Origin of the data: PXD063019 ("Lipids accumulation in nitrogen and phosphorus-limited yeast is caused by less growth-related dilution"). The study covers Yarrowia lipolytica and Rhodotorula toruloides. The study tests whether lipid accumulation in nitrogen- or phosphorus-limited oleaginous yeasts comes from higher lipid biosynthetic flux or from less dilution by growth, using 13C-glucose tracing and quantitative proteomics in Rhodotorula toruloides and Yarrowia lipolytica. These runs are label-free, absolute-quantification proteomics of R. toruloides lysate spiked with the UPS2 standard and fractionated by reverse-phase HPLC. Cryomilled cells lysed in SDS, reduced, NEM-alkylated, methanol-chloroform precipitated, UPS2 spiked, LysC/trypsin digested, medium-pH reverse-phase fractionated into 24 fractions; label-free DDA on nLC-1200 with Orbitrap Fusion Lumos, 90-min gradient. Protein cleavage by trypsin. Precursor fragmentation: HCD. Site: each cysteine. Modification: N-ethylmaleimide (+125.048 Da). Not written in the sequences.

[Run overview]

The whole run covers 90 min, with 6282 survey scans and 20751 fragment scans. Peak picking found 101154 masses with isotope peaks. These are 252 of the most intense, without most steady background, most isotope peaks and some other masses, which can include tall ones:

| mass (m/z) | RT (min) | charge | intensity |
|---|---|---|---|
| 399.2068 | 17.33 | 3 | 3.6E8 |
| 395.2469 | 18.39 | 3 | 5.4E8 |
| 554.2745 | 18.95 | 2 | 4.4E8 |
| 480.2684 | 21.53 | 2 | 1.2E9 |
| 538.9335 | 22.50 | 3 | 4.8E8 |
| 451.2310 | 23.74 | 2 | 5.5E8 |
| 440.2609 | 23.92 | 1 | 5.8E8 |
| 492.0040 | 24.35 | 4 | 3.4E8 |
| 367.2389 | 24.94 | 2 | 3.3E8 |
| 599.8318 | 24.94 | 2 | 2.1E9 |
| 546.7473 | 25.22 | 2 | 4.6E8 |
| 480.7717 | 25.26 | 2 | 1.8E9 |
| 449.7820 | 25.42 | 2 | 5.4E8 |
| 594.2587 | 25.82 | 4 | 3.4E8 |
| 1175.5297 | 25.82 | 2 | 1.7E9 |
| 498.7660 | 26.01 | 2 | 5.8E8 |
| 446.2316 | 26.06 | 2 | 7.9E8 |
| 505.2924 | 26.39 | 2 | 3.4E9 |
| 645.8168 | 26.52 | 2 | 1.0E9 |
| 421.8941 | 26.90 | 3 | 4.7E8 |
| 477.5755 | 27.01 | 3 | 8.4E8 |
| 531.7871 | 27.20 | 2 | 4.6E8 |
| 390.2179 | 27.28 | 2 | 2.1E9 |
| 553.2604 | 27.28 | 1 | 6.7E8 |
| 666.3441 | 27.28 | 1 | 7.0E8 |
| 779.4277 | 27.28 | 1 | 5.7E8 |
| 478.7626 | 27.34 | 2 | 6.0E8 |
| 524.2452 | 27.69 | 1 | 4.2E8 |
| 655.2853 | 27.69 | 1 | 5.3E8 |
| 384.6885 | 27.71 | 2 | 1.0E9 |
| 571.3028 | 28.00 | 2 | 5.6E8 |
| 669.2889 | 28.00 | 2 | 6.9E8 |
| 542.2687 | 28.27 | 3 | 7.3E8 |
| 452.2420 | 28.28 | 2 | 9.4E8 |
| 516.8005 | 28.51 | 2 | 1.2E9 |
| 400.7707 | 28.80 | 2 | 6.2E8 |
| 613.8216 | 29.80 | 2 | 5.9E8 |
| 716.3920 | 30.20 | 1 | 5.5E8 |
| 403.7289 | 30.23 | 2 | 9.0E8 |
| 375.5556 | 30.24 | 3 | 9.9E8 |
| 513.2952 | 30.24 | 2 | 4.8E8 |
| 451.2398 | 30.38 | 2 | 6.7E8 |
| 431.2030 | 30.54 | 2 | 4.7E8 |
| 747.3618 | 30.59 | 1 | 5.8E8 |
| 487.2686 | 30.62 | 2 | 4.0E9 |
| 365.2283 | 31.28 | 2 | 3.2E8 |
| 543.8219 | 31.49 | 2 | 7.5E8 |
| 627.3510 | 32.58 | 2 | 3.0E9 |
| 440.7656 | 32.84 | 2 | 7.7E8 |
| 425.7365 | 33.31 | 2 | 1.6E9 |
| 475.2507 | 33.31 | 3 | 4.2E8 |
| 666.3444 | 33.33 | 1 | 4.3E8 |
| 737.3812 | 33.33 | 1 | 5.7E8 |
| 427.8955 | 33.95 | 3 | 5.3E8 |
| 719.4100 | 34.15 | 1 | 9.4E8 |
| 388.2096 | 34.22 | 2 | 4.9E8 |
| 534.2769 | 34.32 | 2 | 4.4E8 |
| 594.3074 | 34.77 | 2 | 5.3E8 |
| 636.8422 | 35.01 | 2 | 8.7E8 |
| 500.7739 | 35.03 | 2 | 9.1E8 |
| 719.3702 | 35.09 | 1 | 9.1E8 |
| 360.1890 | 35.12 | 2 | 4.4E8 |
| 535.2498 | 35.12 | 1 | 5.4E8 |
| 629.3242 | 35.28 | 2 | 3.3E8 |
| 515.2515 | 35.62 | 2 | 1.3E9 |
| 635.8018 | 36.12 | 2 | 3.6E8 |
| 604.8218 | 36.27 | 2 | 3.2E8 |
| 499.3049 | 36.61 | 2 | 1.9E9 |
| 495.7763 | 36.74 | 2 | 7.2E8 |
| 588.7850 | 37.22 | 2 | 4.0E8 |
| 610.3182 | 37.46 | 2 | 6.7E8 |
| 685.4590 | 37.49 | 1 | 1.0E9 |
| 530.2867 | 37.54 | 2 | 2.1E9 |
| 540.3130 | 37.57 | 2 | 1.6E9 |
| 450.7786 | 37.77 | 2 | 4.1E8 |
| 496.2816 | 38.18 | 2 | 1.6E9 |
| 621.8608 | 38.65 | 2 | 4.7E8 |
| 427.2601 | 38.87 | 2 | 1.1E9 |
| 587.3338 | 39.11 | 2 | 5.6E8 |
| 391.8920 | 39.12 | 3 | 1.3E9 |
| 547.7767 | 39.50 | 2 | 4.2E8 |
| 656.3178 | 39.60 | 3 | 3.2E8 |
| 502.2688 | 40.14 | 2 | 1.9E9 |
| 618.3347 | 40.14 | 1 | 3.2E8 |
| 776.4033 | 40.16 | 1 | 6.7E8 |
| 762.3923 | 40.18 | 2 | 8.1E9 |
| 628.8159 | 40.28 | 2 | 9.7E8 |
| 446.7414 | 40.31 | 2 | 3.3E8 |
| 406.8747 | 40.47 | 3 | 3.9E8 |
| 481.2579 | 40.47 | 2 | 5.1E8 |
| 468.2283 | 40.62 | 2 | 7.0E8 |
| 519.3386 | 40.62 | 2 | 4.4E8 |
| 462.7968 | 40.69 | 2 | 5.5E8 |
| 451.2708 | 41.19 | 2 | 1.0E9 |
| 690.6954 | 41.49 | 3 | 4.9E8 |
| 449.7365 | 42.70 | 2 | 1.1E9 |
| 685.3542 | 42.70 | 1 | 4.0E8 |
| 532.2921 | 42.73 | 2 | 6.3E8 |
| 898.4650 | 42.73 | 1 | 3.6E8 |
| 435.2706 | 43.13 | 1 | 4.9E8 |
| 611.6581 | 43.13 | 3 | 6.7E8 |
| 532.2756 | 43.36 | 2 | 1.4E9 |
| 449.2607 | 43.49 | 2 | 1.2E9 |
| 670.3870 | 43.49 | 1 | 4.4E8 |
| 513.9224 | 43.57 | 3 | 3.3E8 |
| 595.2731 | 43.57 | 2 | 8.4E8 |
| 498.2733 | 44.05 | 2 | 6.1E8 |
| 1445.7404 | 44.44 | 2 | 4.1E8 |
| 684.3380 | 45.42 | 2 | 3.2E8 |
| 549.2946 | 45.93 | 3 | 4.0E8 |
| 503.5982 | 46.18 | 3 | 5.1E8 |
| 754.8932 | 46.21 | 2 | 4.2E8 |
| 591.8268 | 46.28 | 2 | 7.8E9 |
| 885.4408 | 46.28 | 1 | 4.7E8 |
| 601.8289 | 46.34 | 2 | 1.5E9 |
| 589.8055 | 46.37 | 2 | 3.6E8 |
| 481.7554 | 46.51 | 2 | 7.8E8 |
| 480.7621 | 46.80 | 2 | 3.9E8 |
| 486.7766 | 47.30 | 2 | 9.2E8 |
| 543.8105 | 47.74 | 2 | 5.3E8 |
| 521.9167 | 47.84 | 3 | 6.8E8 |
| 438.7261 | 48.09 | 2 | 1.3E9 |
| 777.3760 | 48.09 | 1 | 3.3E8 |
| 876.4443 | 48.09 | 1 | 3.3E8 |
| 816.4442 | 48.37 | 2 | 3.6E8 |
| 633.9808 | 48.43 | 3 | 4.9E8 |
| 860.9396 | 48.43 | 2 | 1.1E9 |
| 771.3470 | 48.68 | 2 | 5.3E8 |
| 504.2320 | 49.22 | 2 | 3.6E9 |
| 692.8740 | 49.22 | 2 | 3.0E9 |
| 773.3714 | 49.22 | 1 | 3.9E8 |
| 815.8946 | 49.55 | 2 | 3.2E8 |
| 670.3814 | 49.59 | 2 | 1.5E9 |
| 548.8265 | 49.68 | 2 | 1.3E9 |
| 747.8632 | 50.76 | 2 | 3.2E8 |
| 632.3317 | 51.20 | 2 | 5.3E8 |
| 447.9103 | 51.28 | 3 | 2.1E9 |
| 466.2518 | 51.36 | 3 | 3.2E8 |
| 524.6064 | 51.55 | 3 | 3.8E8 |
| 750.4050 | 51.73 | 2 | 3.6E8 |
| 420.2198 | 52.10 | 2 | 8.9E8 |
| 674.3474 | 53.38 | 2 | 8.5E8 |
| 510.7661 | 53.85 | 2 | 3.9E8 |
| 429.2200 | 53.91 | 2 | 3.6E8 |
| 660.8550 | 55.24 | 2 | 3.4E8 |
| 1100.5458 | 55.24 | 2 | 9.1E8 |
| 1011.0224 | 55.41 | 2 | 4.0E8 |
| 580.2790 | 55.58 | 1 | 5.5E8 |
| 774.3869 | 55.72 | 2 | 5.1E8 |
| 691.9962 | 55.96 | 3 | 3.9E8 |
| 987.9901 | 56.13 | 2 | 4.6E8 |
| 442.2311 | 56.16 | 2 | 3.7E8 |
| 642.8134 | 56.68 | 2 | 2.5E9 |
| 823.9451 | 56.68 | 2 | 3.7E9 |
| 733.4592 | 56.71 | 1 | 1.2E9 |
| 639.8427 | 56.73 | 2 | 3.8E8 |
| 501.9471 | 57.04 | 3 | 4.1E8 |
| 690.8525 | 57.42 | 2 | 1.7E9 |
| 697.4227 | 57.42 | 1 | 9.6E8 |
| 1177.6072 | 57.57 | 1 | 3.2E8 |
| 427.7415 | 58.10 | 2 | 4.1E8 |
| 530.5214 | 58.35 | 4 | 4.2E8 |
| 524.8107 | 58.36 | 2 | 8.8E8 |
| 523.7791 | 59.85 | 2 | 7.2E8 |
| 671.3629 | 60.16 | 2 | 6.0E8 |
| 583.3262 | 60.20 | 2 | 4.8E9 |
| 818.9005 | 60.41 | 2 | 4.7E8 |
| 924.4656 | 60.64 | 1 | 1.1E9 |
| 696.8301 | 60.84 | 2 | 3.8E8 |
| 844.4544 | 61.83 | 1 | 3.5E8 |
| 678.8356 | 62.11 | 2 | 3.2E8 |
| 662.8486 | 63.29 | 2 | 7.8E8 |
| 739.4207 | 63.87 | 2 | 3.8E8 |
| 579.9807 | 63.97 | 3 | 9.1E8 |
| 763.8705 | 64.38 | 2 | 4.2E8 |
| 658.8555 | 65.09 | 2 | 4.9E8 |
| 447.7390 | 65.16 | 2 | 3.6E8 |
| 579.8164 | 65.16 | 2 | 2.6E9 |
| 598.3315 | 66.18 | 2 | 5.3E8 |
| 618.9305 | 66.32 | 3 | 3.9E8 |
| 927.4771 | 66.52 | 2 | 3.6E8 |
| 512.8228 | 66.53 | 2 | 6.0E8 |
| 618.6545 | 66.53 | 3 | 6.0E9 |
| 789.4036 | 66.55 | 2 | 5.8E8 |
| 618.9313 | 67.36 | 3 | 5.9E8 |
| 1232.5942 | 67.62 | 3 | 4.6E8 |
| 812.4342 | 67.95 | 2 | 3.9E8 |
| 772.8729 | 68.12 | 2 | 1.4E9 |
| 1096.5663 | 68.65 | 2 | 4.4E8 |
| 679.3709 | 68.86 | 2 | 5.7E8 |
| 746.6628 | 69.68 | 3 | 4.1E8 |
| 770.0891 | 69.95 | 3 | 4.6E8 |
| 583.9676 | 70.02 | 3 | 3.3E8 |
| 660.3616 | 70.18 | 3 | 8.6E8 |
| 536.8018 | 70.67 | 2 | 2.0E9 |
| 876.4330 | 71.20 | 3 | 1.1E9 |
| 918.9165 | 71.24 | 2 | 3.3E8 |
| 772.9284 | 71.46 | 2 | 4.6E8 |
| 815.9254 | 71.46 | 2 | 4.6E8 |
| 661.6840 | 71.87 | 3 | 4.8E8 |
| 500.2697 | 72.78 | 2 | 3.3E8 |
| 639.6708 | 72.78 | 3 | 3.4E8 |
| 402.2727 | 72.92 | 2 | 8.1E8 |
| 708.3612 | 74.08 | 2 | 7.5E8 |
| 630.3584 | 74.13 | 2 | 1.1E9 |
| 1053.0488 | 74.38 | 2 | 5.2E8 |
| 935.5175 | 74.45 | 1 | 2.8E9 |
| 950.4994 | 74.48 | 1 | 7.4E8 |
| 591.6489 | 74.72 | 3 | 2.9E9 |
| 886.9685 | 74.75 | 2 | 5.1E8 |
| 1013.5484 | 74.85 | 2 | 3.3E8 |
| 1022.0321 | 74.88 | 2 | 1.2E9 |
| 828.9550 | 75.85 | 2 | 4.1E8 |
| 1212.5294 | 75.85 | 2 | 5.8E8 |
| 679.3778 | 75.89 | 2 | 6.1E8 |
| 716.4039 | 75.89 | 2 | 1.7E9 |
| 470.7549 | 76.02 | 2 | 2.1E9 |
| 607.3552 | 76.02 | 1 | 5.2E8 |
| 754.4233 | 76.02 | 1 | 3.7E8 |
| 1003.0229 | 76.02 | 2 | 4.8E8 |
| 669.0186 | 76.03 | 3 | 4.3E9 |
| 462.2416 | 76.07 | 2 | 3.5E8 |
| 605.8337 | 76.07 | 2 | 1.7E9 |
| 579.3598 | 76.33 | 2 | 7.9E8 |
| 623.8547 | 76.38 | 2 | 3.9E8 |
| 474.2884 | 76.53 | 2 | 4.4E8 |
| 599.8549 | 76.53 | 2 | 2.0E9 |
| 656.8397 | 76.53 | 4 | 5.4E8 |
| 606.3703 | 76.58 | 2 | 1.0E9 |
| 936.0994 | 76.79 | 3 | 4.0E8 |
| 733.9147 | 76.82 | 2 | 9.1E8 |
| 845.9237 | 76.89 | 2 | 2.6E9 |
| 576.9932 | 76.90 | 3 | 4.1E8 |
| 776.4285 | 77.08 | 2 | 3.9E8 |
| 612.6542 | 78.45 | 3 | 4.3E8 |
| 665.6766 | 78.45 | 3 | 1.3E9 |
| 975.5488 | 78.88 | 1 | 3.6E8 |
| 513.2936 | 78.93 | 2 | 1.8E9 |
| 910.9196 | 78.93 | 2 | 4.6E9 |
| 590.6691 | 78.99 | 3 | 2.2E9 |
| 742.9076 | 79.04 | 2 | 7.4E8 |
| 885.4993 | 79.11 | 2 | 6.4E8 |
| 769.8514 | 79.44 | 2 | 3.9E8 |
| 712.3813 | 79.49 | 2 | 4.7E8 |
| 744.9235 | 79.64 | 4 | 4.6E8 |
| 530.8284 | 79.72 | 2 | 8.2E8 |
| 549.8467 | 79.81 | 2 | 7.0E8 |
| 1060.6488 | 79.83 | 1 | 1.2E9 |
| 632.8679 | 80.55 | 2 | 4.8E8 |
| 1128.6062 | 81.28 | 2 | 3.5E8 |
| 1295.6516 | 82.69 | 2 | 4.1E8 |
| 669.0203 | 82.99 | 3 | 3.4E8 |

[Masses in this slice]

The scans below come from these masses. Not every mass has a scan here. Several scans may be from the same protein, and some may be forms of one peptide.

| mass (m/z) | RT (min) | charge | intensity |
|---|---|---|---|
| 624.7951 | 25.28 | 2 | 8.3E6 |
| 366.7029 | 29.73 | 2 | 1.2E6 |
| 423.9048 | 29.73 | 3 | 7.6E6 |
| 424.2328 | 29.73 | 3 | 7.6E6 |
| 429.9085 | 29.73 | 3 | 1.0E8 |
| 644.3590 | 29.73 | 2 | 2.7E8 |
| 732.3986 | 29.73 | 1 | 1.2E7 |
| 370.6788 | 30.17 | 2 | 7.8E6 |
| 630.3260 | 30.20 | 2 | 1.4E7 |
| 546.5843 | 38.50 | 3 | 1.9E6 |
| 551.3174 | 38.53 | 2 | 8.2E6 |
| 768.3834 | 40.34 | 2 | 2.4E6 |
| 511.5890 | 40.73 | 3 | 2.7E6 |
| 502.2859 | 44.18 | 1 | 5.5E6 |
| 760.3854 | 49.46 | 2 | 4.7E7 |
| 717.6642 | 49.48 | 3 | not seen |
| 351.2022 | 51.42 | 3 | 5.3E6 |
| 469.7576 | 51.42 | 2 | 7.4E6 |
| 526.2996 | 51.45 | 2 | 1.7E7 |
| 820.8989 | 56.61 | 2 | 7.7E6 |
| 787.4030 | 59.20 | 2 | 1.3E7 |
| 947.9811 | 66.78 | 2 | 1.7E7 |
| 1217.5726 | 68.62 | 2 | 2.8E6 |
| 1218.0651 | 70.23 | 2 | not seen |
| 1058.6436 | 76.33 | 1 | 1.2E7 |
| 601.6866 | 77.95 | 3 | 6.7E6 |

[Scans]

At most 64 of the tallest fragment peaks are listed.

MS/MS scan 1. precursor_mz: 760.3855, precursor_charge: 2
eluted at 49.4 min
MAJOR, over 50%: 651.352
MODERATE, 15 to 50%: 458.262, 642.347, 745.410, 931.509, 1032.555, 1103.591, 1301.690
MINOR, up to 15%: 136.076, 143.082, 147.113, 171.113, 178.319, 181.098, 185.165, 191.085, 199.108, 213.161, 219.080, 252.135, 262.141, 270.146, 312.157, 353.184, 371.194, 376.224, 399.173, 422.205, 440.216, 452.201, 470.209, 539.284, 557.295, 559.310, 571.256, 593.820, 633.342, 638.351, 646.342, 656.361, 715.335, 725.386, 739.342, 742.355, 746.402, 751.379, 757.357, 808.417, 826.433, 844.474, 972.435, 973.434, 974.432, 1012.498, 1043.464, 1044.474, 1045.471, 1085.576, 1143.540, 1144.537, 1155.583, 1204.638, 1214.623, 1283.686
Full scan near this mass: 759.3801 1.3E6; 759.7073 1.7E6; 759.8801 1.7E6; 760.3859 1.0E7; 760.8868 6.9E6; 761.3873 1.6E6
Proposed peptide: SMPTATSVVSTPVDK, probability 99%
Peaks accounted for: 147.113 y1, 171.113 int. PT-CO, 181.098 int. PT-H2O, 191.085 a2, 199.108 int. PT, 219.080 b2, 252.135 int. PTA-H2O, 262.141 y2, 270.146 int. PTA, 312.157 int. PVD, 371.194 int. PTAT, 399.173 b4-H2O, 458.262 y4, 470.209 b5-H2O, 557.295 int. PTATSV, 559.310 y5, 571.256 b6-H2O, 593.820 y12-H2O 2+, 642.347 y13-H2O 2+, 646.342 y6, 651.352 y13 2+, 745.410 y7, 751.379 parent-H2O 2+, 757.357 b8-H2O, 844.474 y8, 931.509 y9, 1032.555 y10, 1085.576 y11-H2O, 1103.591 y11, 1204.638 y12, 1283.686 y13-H2O, 1301.690 y13

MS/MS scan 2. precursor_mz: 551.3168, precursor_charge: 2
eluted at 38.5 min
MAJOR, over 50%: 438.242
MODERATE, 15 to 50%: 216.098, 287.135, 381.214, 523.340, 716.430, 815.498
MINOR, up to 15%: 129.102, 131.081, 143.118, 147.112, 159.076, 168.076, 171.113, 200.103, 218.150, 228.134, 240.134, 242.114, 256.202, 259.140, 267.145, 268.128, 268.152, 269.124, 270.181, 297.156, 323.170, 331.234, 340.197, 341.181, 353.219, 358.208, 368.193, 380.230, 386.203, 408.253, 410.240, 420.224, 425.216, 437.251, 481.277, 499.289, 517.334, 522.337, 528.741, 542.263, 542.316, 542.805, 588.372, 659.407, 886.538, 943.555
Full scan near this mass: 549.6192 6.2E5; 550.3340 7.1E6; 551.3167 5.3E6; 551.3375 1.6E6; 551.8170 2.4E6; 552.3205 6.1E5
Proposed peptide: SAGAVGAASVIAK, probability 99%
Peaks accounted for: 129.102 y1-H2O, 131.081 a2, 143.118 int. AV-CO, 147.112 y1, 159.076 b2, 171.113 int. AV, 200.103 int. AGA, 216.098 b3, 218.150 y2, 228.134 int. GAV, 259.140 a4, 269.124 b4-H2O, 287.135 b4, 331.234 y3, 358.208 a5, 368.193 b5-H2O, 386.203 b5, 408.253 y9 2+, 425.216 b6-H2O, 499.289 y12-NH3 2+, 517.334 y5, 542.316 parent-H2O 2+, 542.805 parent-NH3 2+, 588.372 y6, 659.407 y7, 716.430 y8, 815.498 y9, 886.538 y10, 943.555 y11

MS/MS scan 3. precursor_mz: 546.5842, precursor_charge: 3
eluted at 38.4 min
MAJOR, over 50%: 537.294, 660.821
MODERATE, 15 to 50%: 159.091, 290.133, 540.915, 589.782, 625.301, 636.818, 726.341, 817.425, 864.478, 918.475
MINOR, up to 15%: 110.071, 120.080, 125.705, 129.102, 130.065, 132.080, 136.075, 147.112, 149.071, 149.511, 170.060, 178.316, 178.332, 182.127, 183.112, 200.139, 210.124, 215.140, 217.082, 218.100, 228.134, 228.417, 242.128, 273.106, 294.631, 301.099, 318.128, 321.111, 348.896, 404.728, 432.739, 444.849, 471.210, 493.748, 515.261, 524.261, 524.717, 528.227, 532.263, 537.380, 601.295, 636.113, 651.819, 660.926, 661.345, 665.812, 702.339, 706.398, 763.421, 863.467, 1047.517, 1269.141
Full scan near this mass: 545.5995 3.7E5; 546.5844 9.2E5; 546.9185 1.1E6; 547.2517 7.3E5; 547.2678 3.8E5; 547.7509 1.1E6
Proposed peptide: WMAAMETGEEQARK, probability 99%
Peaks accounted for: 129.102 y1-H2O, 147.112 y1, 159.091 Imm-W, 290.133 a2, 318.128 b2, 515.261 y9-H2O 2+, 524.261 y9 2+, 540.915 parent-NH3 3+, 589.782 y10 2+, 625.301 y11 2+, 651.819 y12-H2O 2+, 660.821 y12 2+, 726.341 y13 2+, 817.425 y7, 918.475 y8, 1047.517 y9

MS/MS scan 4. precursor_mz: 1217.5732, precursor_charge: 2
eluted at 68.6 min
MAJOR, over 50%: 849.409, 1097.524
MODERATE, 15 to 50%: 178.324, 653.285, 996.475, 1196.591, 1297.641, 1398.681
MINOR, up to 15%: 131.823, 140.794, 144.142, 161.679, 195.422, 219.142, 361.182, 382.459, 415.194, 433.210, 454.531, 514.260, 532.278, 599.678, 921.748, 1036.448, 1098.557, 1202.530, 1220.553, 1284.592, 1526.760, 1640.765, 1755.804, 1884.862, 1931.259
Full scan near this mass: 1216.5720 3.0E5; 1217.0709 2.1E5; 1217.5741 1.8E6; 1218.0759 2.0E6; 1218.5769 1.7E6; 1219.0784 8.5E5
Proposed peptide: TFTTVEDNQTTVTFPVYEGER, probability 99%
Peaks accounted for: 361.182 y3, 433.210 b4-H2O, 532.278 b5-H2O, 653.285 y5, 849.409 y7, 996.475 y8, 1036.448 b9, 1097.524 y9, 1196.591 y10, 1220.553 b11-H2O, 1297.641 y11, 1398.681 y12, 1526.760 y13, 1640.765 y14, 1755.804 y15, 1884.862 y16

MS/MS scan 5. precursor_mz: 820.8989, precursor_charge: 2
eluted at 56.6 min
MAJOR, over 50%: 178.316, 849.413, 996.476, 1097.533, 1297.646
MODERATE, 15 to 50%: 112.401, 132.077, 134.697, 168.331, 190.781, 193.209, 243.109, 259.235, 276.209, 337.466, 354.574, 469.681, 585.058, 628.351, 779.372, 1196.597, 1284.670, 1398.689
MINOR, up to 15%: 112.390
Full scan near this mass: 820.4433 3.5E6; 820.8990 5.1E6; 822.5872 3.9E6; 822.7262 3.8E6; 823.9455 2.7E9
Relative to scan 4, the neutral mass is about 793.35 Da lighter. Recurring here: that scan's y7, y8, y9, y10, y11 and y12.
Proposed peptide: NQTTVTFPVYEGER, probability 90%
Peaks accounted for: 243.109 b2, 849.413 y7, 996.476 y8, 1097.533 y9, 1196.597 y10, 1297.646 y11, 1398.689 y12

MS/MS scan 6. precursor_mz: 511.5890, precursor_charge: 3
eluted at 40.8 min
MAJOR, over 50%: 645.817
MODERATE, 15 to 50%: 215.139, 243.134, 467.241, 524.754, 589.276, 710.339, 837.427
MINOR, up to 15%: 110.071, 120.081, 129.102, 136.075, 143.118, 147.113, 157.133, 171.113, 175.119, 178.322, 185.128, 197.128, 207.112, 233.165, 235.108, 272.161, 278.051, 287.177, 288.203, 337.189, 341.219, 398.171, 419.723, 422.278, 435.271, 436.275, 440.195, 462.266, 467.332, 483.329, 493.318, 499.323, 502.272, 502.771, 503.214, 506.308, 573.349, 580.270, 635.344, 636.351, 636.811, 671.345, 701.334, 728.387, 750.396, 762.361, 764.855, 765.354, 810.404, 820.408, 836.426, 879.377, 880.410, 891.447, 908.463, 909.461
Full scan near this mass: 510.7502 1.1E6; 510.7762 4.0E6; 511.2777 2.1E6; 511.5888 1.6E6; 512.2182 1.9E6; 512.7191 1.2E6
Proposed peptide: LEIEDSSADELRR, probability 99%
Peaks accounted for: 175.119 y1, 215.139 a2, 243.134 b2, 287.177 y4 2+, 467.241 y8 2+, 524.754 y9 2+, 573.349 y4, 580.270 y10-H2O 2+, 589.276 y10 2+, 636.811 y11-H2O 2+, 645.817 y11 2+, 671.345 y5-NH3, 701.334 y12-H2O 2+, 710.339 y12 2+
Probably mixed in: LASNEAFIR [z=2] - 185.128 b2, 272.161 b3, 288.203 y2, 435.271 y3, 506.308 y4, 836.426 y7

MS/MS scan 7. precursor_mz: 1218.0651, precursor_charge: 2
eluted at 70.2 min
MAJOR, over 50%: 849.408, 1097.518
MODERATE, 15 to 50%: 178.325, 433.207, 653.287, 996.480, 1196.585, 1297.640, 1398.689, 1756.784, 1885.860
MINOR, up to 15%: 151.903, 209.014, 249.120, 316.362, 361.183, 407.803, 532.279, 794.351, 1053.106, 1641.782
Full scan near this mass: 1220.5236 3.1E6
Against scan 4, this peptide measures about 0.98 Da heavier. The peaks in common include scan 4's y3, y5, y7, y8, y9, y10, y11 and y12. Moved by the same mass: scan 4's y14 to 1641.782, y15 to 1756.784, y16 to 1885.860.
Proposed peptide: TFTTVEDN(deam)QTTVTFPVYEGER, probability 55%; else TFTTVEDNQ(deam)TTVTFPVYEGER, probability 45%
The peaks do not settle the modification site.
Peaks accounted for, taking the likeliest candidate: 249.120 b2, 361.183 y3, 433.207 b4-H2O, 532.279 b5-H2O, 653.287 y5, 794.351 b7, 849.408 y7, 996.480 y8, 1097.518 y9, 1196.585 y10, 1297.640 y11, 1398.689 y12, 1641.782 y14, 1756.784 y15, 1885.860 y16

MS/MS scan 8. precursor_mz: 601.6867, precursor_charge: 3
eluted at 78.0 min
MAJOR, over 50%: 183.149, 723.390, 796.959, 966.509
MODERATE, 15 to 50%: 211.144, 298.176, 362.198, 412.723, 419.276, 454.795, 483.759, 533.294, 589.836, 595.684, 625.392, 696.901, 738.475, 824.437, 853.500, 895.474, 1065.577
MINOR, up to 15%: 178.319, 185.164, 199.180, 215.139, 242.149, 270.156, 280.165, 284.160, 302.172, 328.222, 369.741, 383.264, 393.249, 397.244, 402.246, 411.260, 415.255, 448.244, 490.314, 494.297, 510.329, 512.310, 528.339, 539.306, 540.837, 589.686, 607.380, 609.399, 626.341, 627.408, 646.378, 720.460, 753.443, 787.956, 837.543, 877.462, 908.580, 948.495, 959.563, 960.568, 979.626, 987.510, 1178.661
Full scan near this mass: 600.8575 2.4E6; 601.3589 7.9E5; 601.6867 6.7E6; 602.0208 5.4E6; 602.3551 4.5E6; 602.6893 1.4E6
Proposed peptide: PLSLTLIVAATPSHGIGR, probability 99%
Peaks accounted for: 183.149 a2, 211.144 b2, 215.139 int. LT, 242.149 int. VAA, 270.156 y5 2+, 280.165 b3-H2O, 284.160 int. SLT-H2O, 298.176 b3, 302.172 int. SLT, 328.222 int. LTL, 362.198 y7 2+, 383.264 a4, 393.249 b4-H2O, 402.246 y4, 411.260 b4, 412.723 y8 2+, 415.255 int. LSLT, 448.244 y9 2+, 483.759 y10 2+, 494.297 b5-H2O, 512.310 b5, 533.294 y11 2+, 539.306 y5, 589.836 y12 2+, 595.684 parent-H2O 3+, 607.380 b6-H2O, 625.392 b6, 626.341 y6, 646.378 y13 2+, 696.901 y14 2+, 720.460 b7-H2O, 723.390 y7, 738.475 b7, 753.443 y15 2+, 787.956 y16-H2O 2+, 796.959 y16 2+, 824.437 y8, 837.543 b8, 853.500 y17 2+, 877.462 y9-H2O, 895.474 y9, 908.580 b9, 948.495 y10-H2O, 966.509 y10, 979.626 b10, 1065.577 y11, 1178.661 y12

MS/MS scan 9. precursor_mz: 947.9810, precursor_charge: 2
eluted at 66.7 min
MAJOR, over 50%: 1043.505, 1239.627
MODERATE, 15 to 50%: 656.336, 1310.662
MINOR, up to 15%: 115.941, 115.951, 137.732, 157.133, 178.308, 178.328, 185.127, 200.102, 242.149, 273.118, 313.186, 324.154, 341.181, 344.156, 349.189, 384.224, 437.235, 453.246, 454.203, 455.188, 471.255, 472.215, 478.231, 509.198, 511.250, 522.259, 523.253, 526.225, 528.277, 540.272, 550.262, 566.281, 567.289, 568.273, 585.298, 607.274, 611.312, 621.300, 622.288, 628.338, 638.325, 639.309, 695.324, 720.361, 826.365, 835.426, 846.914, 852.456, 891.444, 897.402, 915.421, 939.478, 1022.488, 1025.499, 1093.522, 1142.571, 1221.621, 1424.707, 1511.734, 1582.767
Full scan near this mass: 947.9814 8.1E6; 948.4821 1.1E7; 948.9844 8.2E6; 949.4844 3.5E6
Proposed peptide: ALQASNAPVPPELEEMAK, probability 99%
Peaks accounted for: 157.133 a2, 185.127 b2, 200.102 int. QA, 242.149 int. LQ, 273.118 int. ASN, 313.186 b3, 324.154 int. PPE, 344.156 int. ASNA, 349.189 y3, 384.224 b4, 453.246 b5-H2O, 471.255 b5, 478.231 y4, 522.259 y9 2+, 566.281 int. PPELE, 567.289 b6-H2O, 568.273 b6-NH3, 585.298 b6, 607.274 y5, 611.312 y11-H2O 2+, 628.338 a7, 638.325 b7-H2O, 639.309 b7-NH3, 656.336 b7, 695.324 int. PPELEE, 720.361 y6, 835.426 b9-NH3, 846.914 y16-H2O 2+, 852.456 b9, 1025.499 y9-H2O, 1043.505 y9, 1142.571 y10, 1221.621 y11-H2O, 1239.627 y11, 1310.662 y12, 1424.707 y13, 1511.734 y14, 1582.767 y15

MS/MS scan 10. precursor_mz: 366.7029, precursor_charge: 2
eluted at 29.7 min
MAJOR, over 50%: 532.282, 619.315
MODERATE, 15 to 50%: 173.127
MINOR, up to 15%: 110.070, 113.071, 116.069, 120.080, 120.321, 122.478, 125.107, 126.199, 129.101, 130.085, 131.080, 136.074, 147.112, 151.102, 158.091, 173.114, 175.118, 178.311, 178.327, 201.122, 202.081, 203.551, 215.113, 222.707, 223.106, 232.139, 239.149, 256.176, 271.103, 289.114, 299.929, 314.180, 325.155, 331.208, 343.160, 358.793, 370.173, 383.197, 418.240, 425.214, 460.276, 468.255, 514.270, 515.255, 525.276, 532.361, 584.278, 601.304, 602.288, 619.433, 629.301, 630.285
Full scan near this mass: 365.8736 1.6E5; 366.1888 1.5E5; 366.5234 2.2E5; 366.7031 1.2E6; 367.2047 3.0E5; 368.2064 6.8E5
Proposed peptide: ISNSVGR, probability 99%
Peaks accounted for: 158.091 y1-NH3, 173.127 a2, 175.118 y1, 201.122 b2, 202.081 int. SN, 215.113 y2-NH3, 232.139 y2, 271.103 int. SNS-H2O, 289.114 int. SNS, 314.180 y3-NH3, 331.208 y3, 418.240 y4, 514.270 y5-H2O, 515.255 y5-NH3, 532.282 y5, 601.304 y6-H2O, 602.288 y6-NH3, 619.315 y6

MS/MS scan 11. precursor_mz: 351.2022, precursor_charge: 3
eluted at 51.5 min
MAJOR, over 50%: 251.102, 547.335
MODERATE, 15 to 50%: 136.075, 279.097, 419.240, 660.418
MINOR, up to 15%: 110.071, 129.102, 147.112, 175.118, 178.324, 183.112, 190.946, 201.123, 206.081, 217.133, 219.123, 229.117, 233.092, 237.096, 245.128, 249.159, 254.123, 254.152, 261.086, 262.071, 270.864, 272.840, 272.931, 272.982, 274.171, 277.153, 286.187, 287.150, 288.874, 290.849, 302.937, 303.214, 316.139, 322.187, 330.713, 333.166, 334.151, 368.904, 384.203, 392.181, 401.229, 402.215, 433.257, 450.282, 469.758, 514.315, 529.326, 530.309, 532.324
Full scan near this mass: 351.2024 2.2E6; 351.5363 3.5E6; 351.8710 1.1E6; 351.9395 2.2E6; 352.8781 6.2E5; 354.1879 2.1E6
Proposed peptide: IDYLPFRK, probability 99%
Peaks accounted for: 129.102 y1-H2O, 136.075 Imm-Y, 147.112 y1, 201.123 a2, 217.133 y3-NH3 2+, 229.117 b2, 245.128 int. PF, 249.159 int. YL-CO, 251.102 int. DY-CO, 274.171 y4 2+, 277.153 int. YL, 279.097 int. DY, 286.187 y2-NH3, 303.214 y2, 330.713 y5 2+, 392.181 b3, 401.229 int. PFR, 433.257 y3-NH3, 450.282 y3, 469.758 y7 2+, 514.315 int. LPFR, 529.326 y4-H2O, 530.309 y4-NH3, 547.335 y4, 660.418 y5

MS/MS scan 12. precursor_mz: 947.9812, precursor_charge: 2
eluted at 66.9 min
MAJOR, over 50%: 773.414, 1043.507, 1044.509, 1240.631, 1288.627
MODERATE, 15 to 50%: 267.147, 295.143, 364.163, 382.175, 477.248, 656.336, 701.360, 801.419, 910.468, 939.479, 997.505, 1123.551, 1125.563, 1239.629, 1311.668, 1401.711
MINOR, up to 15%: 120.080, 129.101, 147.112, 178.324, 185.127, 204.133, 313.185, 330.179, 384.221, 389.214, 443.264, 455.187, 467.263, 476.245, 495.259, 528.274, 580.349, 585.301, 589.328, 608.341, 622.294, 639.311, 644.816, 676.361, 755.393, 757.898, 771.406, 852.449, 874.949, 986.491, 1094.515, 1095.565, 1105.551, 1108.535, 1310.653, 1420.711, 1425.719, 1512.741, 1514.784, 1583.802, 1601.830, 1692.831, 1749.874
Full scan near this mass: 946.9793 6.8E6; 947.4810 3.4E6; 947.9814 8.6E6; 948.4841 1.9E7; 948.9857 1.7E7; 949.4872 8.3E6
The same precursor as scan 9 and at about the same time. Shared peaks include scan 9's b3, b4, b6, b7, b9, y9, y11 and y12.
Proposed peptide: ALQASNAPVPPELEEMAK, probability 90%
Peaks accounted for: 129.101 y1-H2O, 147.112 y1, 185.127 b2, 313.185 b3, 384.221 b4, 585.301 b6, 639.311 b7-NH3, 656.336 b7, 852.449 b9, 939.479 parent-NH3 2+, 1043.507 y9, 1044.509 y9 13C, 1125.563 y10-NH3, 1239.629 y11, 1310.653 y12, 1692.831 y16-H2O

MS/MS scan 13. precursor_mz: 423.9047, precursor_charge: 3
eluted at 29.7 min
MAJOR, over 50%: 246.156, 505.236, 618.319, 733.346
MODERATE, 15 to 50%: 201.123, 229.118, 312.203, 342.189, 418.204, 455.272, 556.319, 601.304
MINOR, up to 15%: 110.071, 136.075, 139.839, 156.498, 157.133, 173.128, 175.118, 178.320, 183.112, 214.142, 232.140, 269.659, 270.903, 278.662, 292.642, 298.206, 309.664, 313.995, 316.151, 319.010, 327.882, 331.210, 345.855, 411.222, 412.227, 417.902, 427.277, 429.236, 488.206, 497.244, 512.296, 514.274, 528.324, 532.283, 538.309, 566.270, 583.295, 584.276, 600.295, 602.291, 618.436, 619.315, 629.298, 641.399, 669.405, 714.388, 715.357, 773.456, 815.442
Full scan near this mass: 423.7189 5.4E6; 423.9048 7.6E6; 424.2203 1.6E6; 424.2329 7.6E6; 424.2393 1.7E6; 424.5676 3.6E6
Relative to scan 10, this peptide measures about 537.30 Da heavier. The two peak together, so the shorter may have broken off the longer in the ion source. The peaks in common include scan 10's y1, y2 and y3.
Proposed peptide: RANITISNS(-h2o)VGR, probability 70%; else RANITIS(-h2o)NSVGR, probability 15%
The peaks do not settle the modification site.
Peaks accounted for, taking the likeliest candidate: 175.118 y1, 232.140 y2, 269.659 b5-H2O 2+, 278.662 b5 2+, 292.642 y6-NH3 2+, 331.210 y3, 342.189 b3, 417.902 parent-H2O 3+, 427.277 a4, 455.272 b4, 497.244 y5-NH3, 514.274 y5, 528.324 a5, 538.309 b5-H2O, 556.319 b5, 583.295 y6-H2O, 584.276 y6-NH3, 601.304 y6, 669.405 b6, 714.388 y7, 815.442 y8

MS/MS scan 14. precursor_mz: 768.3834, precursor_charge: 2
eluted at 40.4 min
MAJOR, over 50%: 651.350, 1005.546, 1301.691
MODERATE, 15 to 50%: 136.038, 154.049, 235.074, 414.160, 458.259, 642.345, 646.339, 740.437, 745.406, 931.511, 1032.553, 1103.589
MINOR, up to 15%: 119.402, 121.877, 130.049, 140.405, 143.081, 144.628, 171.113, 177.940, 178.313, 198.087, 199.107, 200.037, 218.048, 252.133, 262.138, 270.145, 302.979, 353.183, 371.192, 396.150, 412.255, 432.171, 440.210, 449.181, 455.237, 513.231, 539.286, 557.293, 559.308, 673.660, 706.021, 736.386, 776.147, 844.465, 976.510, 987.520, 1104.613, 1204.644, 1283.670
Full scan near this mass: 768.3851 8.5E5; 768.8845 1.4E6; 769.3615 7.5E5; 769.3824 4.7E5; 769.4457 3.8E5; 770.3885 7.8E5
Relative to scan 1, the neutral mass is about 16.00 Da heavier. Recurring here: that scan's y6, y7, y9, y10, y11, y12, y13 and y13 2+. Shifted by that mass: scan 1's b2 to 235.074.
Proposed peptide: SM(ox)PTATSVVSTPVDK, probability 99%
Peaks accounted for: 171.113 int. PT-CO, 199.107 int. PT, 235.074 b2, 252.133 int. PTA-H2O, 262.138 y2, 270.145 int. PTA, 371.192 int. PTAT, 440.210 b5-CH4SO, 458.259 y4, 557.293 int. PTATSV, 559.308 y5, 642.345 y13-H2O 2+, 646.339 y6, 651.350 y13 2+, 736.386 parent-CH4SO 2+, 745.406 y7, 931.511 y9, 1032.553 y10, 1103.589 y11, 1204.644 y12, 1283.670 y13-H2O, 1301.691 y13

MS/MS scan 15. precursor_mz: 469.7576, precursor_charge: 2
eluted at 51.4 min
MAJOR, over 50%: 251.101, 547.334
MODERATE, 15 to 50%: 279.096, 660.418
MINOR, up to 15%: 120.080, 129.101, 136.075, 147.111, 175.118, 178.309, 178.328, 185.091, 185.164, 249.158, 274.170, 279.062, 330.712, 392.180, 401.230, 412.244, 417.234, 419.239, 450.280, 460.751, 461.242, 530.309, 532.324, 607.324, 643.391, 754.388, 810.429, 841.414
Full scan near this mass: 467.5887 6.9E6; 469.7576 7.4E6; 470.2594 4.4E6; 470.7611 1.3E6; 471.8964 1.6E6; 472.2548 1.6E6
Relative to scan 11, this peptide measures about 113.08 Da lighter. The two peak together, so the shorter may have broken off the longer in the ion source. Shared peaks include scan 11's y1, y3, y4, y4 2+, y5 and y5 2+. Shifted by that mass: scan 11's b3 to 279.096 (b2 here).
Proposed peptide: DYLPFRK, probability 98%
Peaks accounted for: 120.080 Imm-F, 129.101 y1-H2O, 136.075 Imm-Y, 147.111 y1, 251.101 a2, 274.170 y4 2+, 279.096 b2, 330.712 y5 2+, 392.180 b3, 401.230 int. PFR, 412.244 y6 2+, 450.280 y3, 460.751 parent-H2O 2+, 461.242 parent-NH3 2+, 530.309 y4-NH3, 547.334 y4, 643.391 y5-NH3, 660.418 y5

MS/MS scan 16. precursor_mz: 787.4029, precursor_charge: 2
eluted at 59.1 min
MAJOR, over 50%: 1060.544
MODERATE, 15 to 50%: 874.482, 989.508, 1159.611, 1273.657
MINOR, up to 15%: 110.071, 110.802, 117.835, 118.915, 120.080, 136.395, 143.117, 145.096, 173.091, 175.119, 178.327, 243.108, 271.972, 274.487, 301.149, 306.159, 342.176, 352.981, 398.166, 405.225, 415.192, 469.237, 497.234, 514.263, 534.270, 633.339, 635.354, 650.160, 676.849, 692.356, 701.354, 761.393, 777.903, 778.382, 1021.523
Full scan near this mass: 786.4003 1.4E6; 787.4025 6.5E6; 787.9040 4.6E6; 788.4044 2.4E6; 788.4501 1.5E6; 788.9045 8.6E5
Proposed peptide: TAQNVADLQVEVMR, probability 99%
Peaks accounted for: 145.096 a2, 173.091 b2, 175.119 y1, 243.108 int. QN, 301.149 b3, 306.159 y2, 342.176 int. QNV, 398.166 b4-NH3, 405.225 y3, 415.192 b4, 497.234 b5-NH3, 514.263 b5, 534.270 y4, 633.339 y5, 692.356 y12-H2O 2+, 701.354 y12 2+, 761.393 y6, 874.482 y7, 989.508 y8, 1060.544 y9, 1159.611 y10, 1273.657 y11

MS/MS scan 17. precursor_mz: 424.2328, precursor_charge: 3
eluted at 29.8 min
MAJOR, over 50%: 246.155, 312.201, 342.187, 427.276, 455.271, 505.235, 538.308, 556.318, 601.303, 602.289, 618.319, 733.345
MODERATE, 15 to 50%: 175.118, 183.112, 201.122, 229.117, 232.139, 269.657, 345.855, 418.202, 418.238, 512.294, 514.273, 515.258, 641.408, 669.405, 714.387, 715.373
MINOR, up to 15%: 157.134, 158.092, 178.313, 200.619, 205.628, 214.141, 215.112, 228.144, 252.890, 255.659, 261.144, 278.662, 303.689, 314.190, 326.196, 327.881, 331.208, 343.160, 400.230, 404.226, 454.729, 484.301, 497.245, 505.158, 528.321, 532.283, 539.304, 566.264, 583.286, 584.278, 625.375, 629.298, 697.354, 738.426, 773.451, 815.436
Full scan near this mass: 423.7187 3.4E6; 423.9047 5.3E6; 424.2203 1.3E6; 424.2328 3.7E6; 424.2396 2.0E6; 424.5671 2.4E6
Relative to scan 10, the neutral mass is about 538.29 Da heavier. The two peak together, so the shorter may have broken off the longer in the ion source. Shared peaks include that scan's y1, y2, y3 and y4.
Proposed peptide: RANITISN(-nh3)SVGR, probability 65%; else something unlisted, probability 35%
Peaks accounted for: 158.092 y1-NH3, 175.118 y1, 183.112 int. IS-H2O, 200.619 y4-H2O 2+, 201.122 int. IS, 215.112 y2-NH3, 228.144 b2, 232.139 y2, 269.657 b5-H2O 2+, 278.662 b5 2+, 314.190 a3, 326.196 b6-H2O 2+, 331.208 y3, 342.187 b3, 400.230 y4-H2O, 418.238 y4, 427.276 a4, 455.271 b4, 497.245 y5-H2O, 515.258 y5, 528.321 a5, 538.308 b5-H2O, 556.318 b5, 584.278 y6-H2O, 602.289 y6, 641.408 a6, 669.405 b6, 697.354 y7-H2O, 715.373 y7, 738.426 b7-H2O

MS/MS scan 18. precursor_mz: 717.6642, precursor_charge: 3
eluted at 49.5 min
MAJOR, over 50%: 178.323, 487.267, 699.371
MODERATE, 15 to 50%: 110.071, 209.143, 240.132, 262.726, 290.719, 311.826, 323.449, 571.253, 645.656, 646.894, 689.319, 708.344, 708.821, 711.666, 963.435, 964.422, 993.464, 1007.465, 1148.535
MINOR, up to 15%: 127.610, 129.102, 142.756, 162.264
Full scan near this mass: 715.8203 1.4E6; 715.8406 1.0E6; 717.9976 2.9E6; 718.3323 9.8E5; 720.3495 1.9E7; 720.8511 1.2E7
Proposed peptide: no peptide assigned

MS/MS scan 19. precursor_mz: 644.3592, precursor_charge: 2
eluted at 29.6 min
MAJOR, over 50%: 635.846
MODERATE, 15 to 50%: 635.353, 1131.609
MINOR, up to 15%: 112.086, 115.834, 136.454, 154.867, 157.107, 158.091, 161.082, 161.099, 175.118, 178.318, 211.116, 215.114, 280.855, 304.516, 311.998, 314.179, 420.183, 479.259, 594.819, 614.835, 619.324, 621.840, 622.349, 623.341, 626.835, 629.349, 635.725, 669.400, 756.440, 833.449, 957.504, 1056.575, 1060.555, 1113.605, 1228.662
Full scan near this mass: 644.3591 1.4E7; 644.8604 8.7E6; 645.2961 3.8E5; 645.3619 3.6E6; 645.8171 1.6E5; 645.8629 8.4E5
Compared with scan 10, this peptide measures about 555.31 Da heavier. The two peak together, so the shorter may have broken off the longer in the ion source. Recurring here: that scan's y1 and y6. Shifted by that mass: scan 10's b2 to 756.440 (b7 here).
Proposed peptide: RANITISNSVGR, probability 99%
Peaks accounted for: 112.086 Imm-R-NH3, 157.107 y1-H2O, 158.091 y1-NH3, 175.118 y1, 211.116 b2-NH3, 215.114 y2-NH3, 314.179 y3-NH3, 479.259 b9 2+, 619.324 y6, 635.353 parent-H2O 2+, 635.846 parent-NH3 2+, 669.400 b6, 756.440 b7, 833.449 y8, 957.504 b9, 1056.575 b10, 1060.555 y10, 1113.605 b11, 1131.609 y11

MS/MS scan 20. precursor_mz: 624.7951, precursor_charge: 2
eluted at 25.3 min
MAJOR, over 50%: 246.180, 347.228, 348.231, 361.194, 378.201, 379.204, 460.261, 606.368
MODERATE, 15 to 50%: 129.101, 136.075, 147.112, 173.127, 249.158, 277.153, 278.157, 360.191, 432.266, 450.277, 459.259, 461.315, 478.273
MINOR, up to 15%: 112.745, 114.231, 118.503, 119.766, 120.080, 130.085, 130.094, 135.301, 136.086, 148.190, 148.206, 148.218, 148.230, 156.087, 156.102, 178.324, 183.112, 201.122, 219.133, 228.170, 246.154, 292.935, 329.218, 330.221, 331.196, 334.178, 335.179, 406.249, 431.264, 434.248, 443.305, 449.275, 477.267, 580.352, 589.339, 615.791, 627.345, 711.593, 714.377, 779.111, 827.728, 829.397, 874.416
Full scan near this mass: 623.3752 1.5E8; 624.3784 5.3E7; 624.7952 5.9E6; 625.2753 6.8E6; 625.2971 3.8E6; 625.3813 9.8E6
Proposed peptide: QSGFDSPAQPSK, probability 70%; else something unlisted, probability 30%
Peaks accounted for: 120.080 Imm-F, 129.101 y1-H2O, 130.085 y1-NH3, 147.112 y1, 331.196 y3, 459.259 y4, 615.791 parent-H2O 2+, 627.345 y6, 714.377 y7, 829.397 y8

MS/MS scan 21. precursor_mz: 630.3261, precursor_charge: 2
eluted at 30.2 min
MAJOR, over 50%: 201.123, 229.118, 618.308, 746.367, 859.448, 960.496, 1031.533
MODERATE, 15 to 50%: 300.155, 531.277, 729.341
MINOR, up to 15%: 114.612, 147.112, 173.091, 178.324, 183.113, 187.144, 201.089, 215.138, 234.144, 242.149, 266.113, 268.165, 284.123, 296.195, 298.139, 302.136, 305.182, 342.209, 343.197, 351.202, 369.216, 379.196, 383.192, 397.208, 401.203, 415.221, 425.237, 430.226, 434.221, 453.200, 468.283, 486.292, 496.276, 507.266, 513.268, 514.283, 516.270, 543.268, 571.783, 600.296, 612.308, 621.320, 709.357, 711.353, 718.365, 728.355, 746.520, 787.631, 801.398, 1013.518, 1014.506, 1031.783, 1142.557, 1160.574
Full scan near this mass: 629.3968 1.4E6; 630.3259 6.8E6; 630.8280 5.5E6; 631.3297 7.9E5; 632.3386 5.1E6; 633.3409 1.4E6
Proposed peptide: VEATLQSPEASK, probability 99%
Peaks accounted for: 147.112 y1, 173.091 int. AT, 187.144 int. TL-CO, 201.089 int. EA, 201.123 a2, 215.138 int. TL, 229.118 b2, 234.144 y2, 242.149 int. LQ, 284.123 int. EAT-H2O, 298.139 int. PEA, 300.155 b3, 302.136 int. EAT, 305.182 y3, 343.197 int. TLQ, 383.192 b4-H2O, 401.203 b4, 430.226 y8 2+, 434.221 y4, 486.292 a5, 496.276 b5-H2O, 507.266 y10-H2O 2+, 513.268 y5-H2O, 514.283 b5, 516.270 y10 2+, 531.277 y5, 571.783 y11-H2O 2+, 600.296 y6-H2O, 618.308 y6, 621.320 parent-H2O 2+, 728.355 y7-H2O, 729.341 y7-NH3, 746.367 y7, 859.448 y8, 960.496 y9, 1013.518 y10-H2O, 1014.506 y10-NH3, 1031.533 y10, 1142.557 y11-H2O, 1160.574 y11

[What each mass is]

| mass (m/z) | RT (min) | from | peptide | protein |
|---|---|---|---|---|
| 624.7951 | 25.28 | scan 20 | QSGFDSPAQPSK (uncertain) | BY PROTMAP: gi|472582699|gb|EMS20377.1| DNA repair protein rad5 [Rhodosporidium toruloides NP11] gi|647398979|emb|CDR43343.1| RHTO0S08e00232g1_1 [Rhodosporidium toruloides] (A0A0K3CI20), if the peptide is right |
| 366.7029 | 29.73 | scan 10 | ISNSVGR | non-chaperonin molecular chaperone ATPase (A0A0K3CKS4) |
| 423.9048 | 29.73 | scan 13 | RANITISNS(-h2o)VGR (site uncertain) | non-chaperonin molecular chaperone ATPase (A0A0K3CKS4) |
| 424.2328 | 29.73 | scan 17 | RANITISN(-nh3)SVGR (uncertain) | non-chaperonin molecular chaperone ATPase (A0A0K3CKS4), if the peptide is right |
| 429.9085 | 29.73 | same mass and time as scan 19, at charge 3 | RANITISNSVGR | non-chaperonin molecular chaperone ATPase (A0A0K3CKS4) |
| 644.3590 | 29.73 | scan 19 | RANITISNSVGR | non-chaperonin molecular chaperone ATPase (A0A0K3CKS4) |
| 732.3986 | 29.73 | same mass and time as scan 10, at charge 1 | ISNSVGR | non-chaperonin molecular chaperone ATPase (A0A0K3CKS4) |
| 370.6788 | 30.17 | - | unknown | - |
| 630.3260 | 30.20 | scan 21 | VEATLQSPEASK | non-chaperonin molecular chaperone ATPase (A0A0K3CKS4) |
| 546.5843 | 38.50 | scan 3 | WMAAMETGEEQARK | BY PROTMAP: gi|472582699|gb|EMS20377.1| DNA repair protein rad5 [Rhodosporidium toruloides NP11] gi|647398979|emb|CDR43343.1| RHTO0S08e00232g1_1 [Rhodosporidium toruloides] (A0A0K3CI20) |
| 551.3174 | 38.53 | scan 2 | SAGAVGAASVIAK | BY PROTMAP: gi|342319919|gb|EGU11864.1| Pre-mRNA-processing ATP-dependent RNA helicase PRP5 [Rhodotorula glutinis ATCC 204091] (A0A0K3CDE0) |
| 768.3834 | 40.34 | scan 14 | SM(ox)PTATSVVSTPVDK | BY PROTMAP: gi|342319919|gb|EGU11864.1| Pre-mRNA-processing ATP-dependent RNA helicase PRP5 [Rhodotorula glutinis ATCC 204091] (A0A0K3CDE0) |
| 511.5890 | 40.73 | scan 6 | LEIEDSSADELRR | non-chaperonin molecular chaperone ATPase (A0A0K3CKS4) |
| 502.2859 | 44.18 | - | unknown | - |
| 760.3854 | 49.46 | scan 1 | SMPTATSVVSTPVDK | BY PROTMAP: gi|342319919|gb|EGU11864.1| Pre-mRNA-processing ATP-dependent RNA helicase PRP5 [Rhodotorula glutinis ATCC 204091] (A0A0K3CDE0) |
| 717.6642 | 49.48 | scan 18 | unknown | - |
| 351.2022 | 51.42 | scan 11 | IDYLPFRK | BY PROTMAP: gi|342319919|gb|EGU11864.1| Pre-mRNA-processing ATP-dependent RNA helicase PRP5 [Rhodotorula glutinis ATCC 204091] (A0A0K3CDE0) |
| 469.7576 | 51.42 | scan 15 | DYLPFRK | BY PROTMAP: gi|342319919|gb|EGU11864.1| Pre-mRNA-processing ATP-dependent RNA helicase PRP5 [Rhodotorula glutinis ATCC 204091] (A0A0K3CDE0) |
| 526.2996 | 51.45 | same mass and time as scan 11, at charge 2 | IDYLPFRK | BY PROTMAP: gi|342319919|gb|EGU11864.1| Pre-mRNA-processing ATP-dependent RNA helicase PRP5 [Rhodotorula glutinis ATCC 204091] (A0A0K3CDE0) |
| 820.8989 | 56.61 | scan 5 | NQTTVTFPVYEGER | non-chaperonin molecular chaperone ATPase (A0A0K3CKS4) |
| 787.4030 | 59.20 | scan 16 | TAQNVADLQVEVMR | BY PROTMAP: gi|342319919|gb|EGU11864.1| Pre-mRNA-processing ATP-dependent RNA helicase PRP5 [Rhodotorula glutinis ATCC 204091] (A0A0K3CDE0) |
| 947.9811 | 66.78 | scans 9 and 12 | ALQASNAPVPPELEEMAK | BY PROTMAP: gi|342319919|gb|EGU11864.1| Pre-mRNA-processing ATP-dependent RNA helicase PRP5 [Rhodotorula glutinis ATCC 204091] (A0A0K3CDE0) |
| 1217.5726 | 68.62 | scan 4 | TFTTVEDNQTTVTFPVYEGER | non-chaperonin molecular chaperone ATPase (A0A0K3CKS4) |
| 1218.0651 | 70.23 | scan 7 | TFTTVEDN(deam)QTTVTFPVYEGER (site uncertain) | non-chaperonin molecular chaperone ATPase (A0A0K3CKS4) |
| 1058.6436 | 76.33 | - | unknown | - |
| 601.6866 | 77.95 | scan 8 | PLSLTLIVAATPSHGIGR | BY PROTMAP: gi|342319919|gb|EGU11864.1| Pre-mRNA-processing ATP-dependent RNA helicase PRP5 [Rhodotorula glutinis ATCC 204091] (A0A0K3CDE0) |

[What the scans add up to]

- Scans 1, 2, 8, 9, 11, 12, 14, 15 and 16: 7 peptides of BY PROTMAP: gi|342319919|gb|EGU11864.1| Pre-mRNA-processing ATP-dependent RNA helicase PRP5 [Rhodotorula glutinis ATCC 204091] (FGENESH: predicted gene_2.226, A0A0K3CDE0). These scans cover residues 528-535, 942-959, 1020-1033, 1044-1058, 1078-1090 and 1317-1334 of its 1534 residues.
- Scans 4, 5, 6, 7, 10, 13, 19 and 21: 6 peptides of non-chaperonin molecular chaperone ATPase (FGENESH: predicted gene_9.267, A0A0K3CKS4). These scans cover residues 447-467, 518-529, 569-580 and 600-612 of its 629 residues. Scan 17 may belong here too.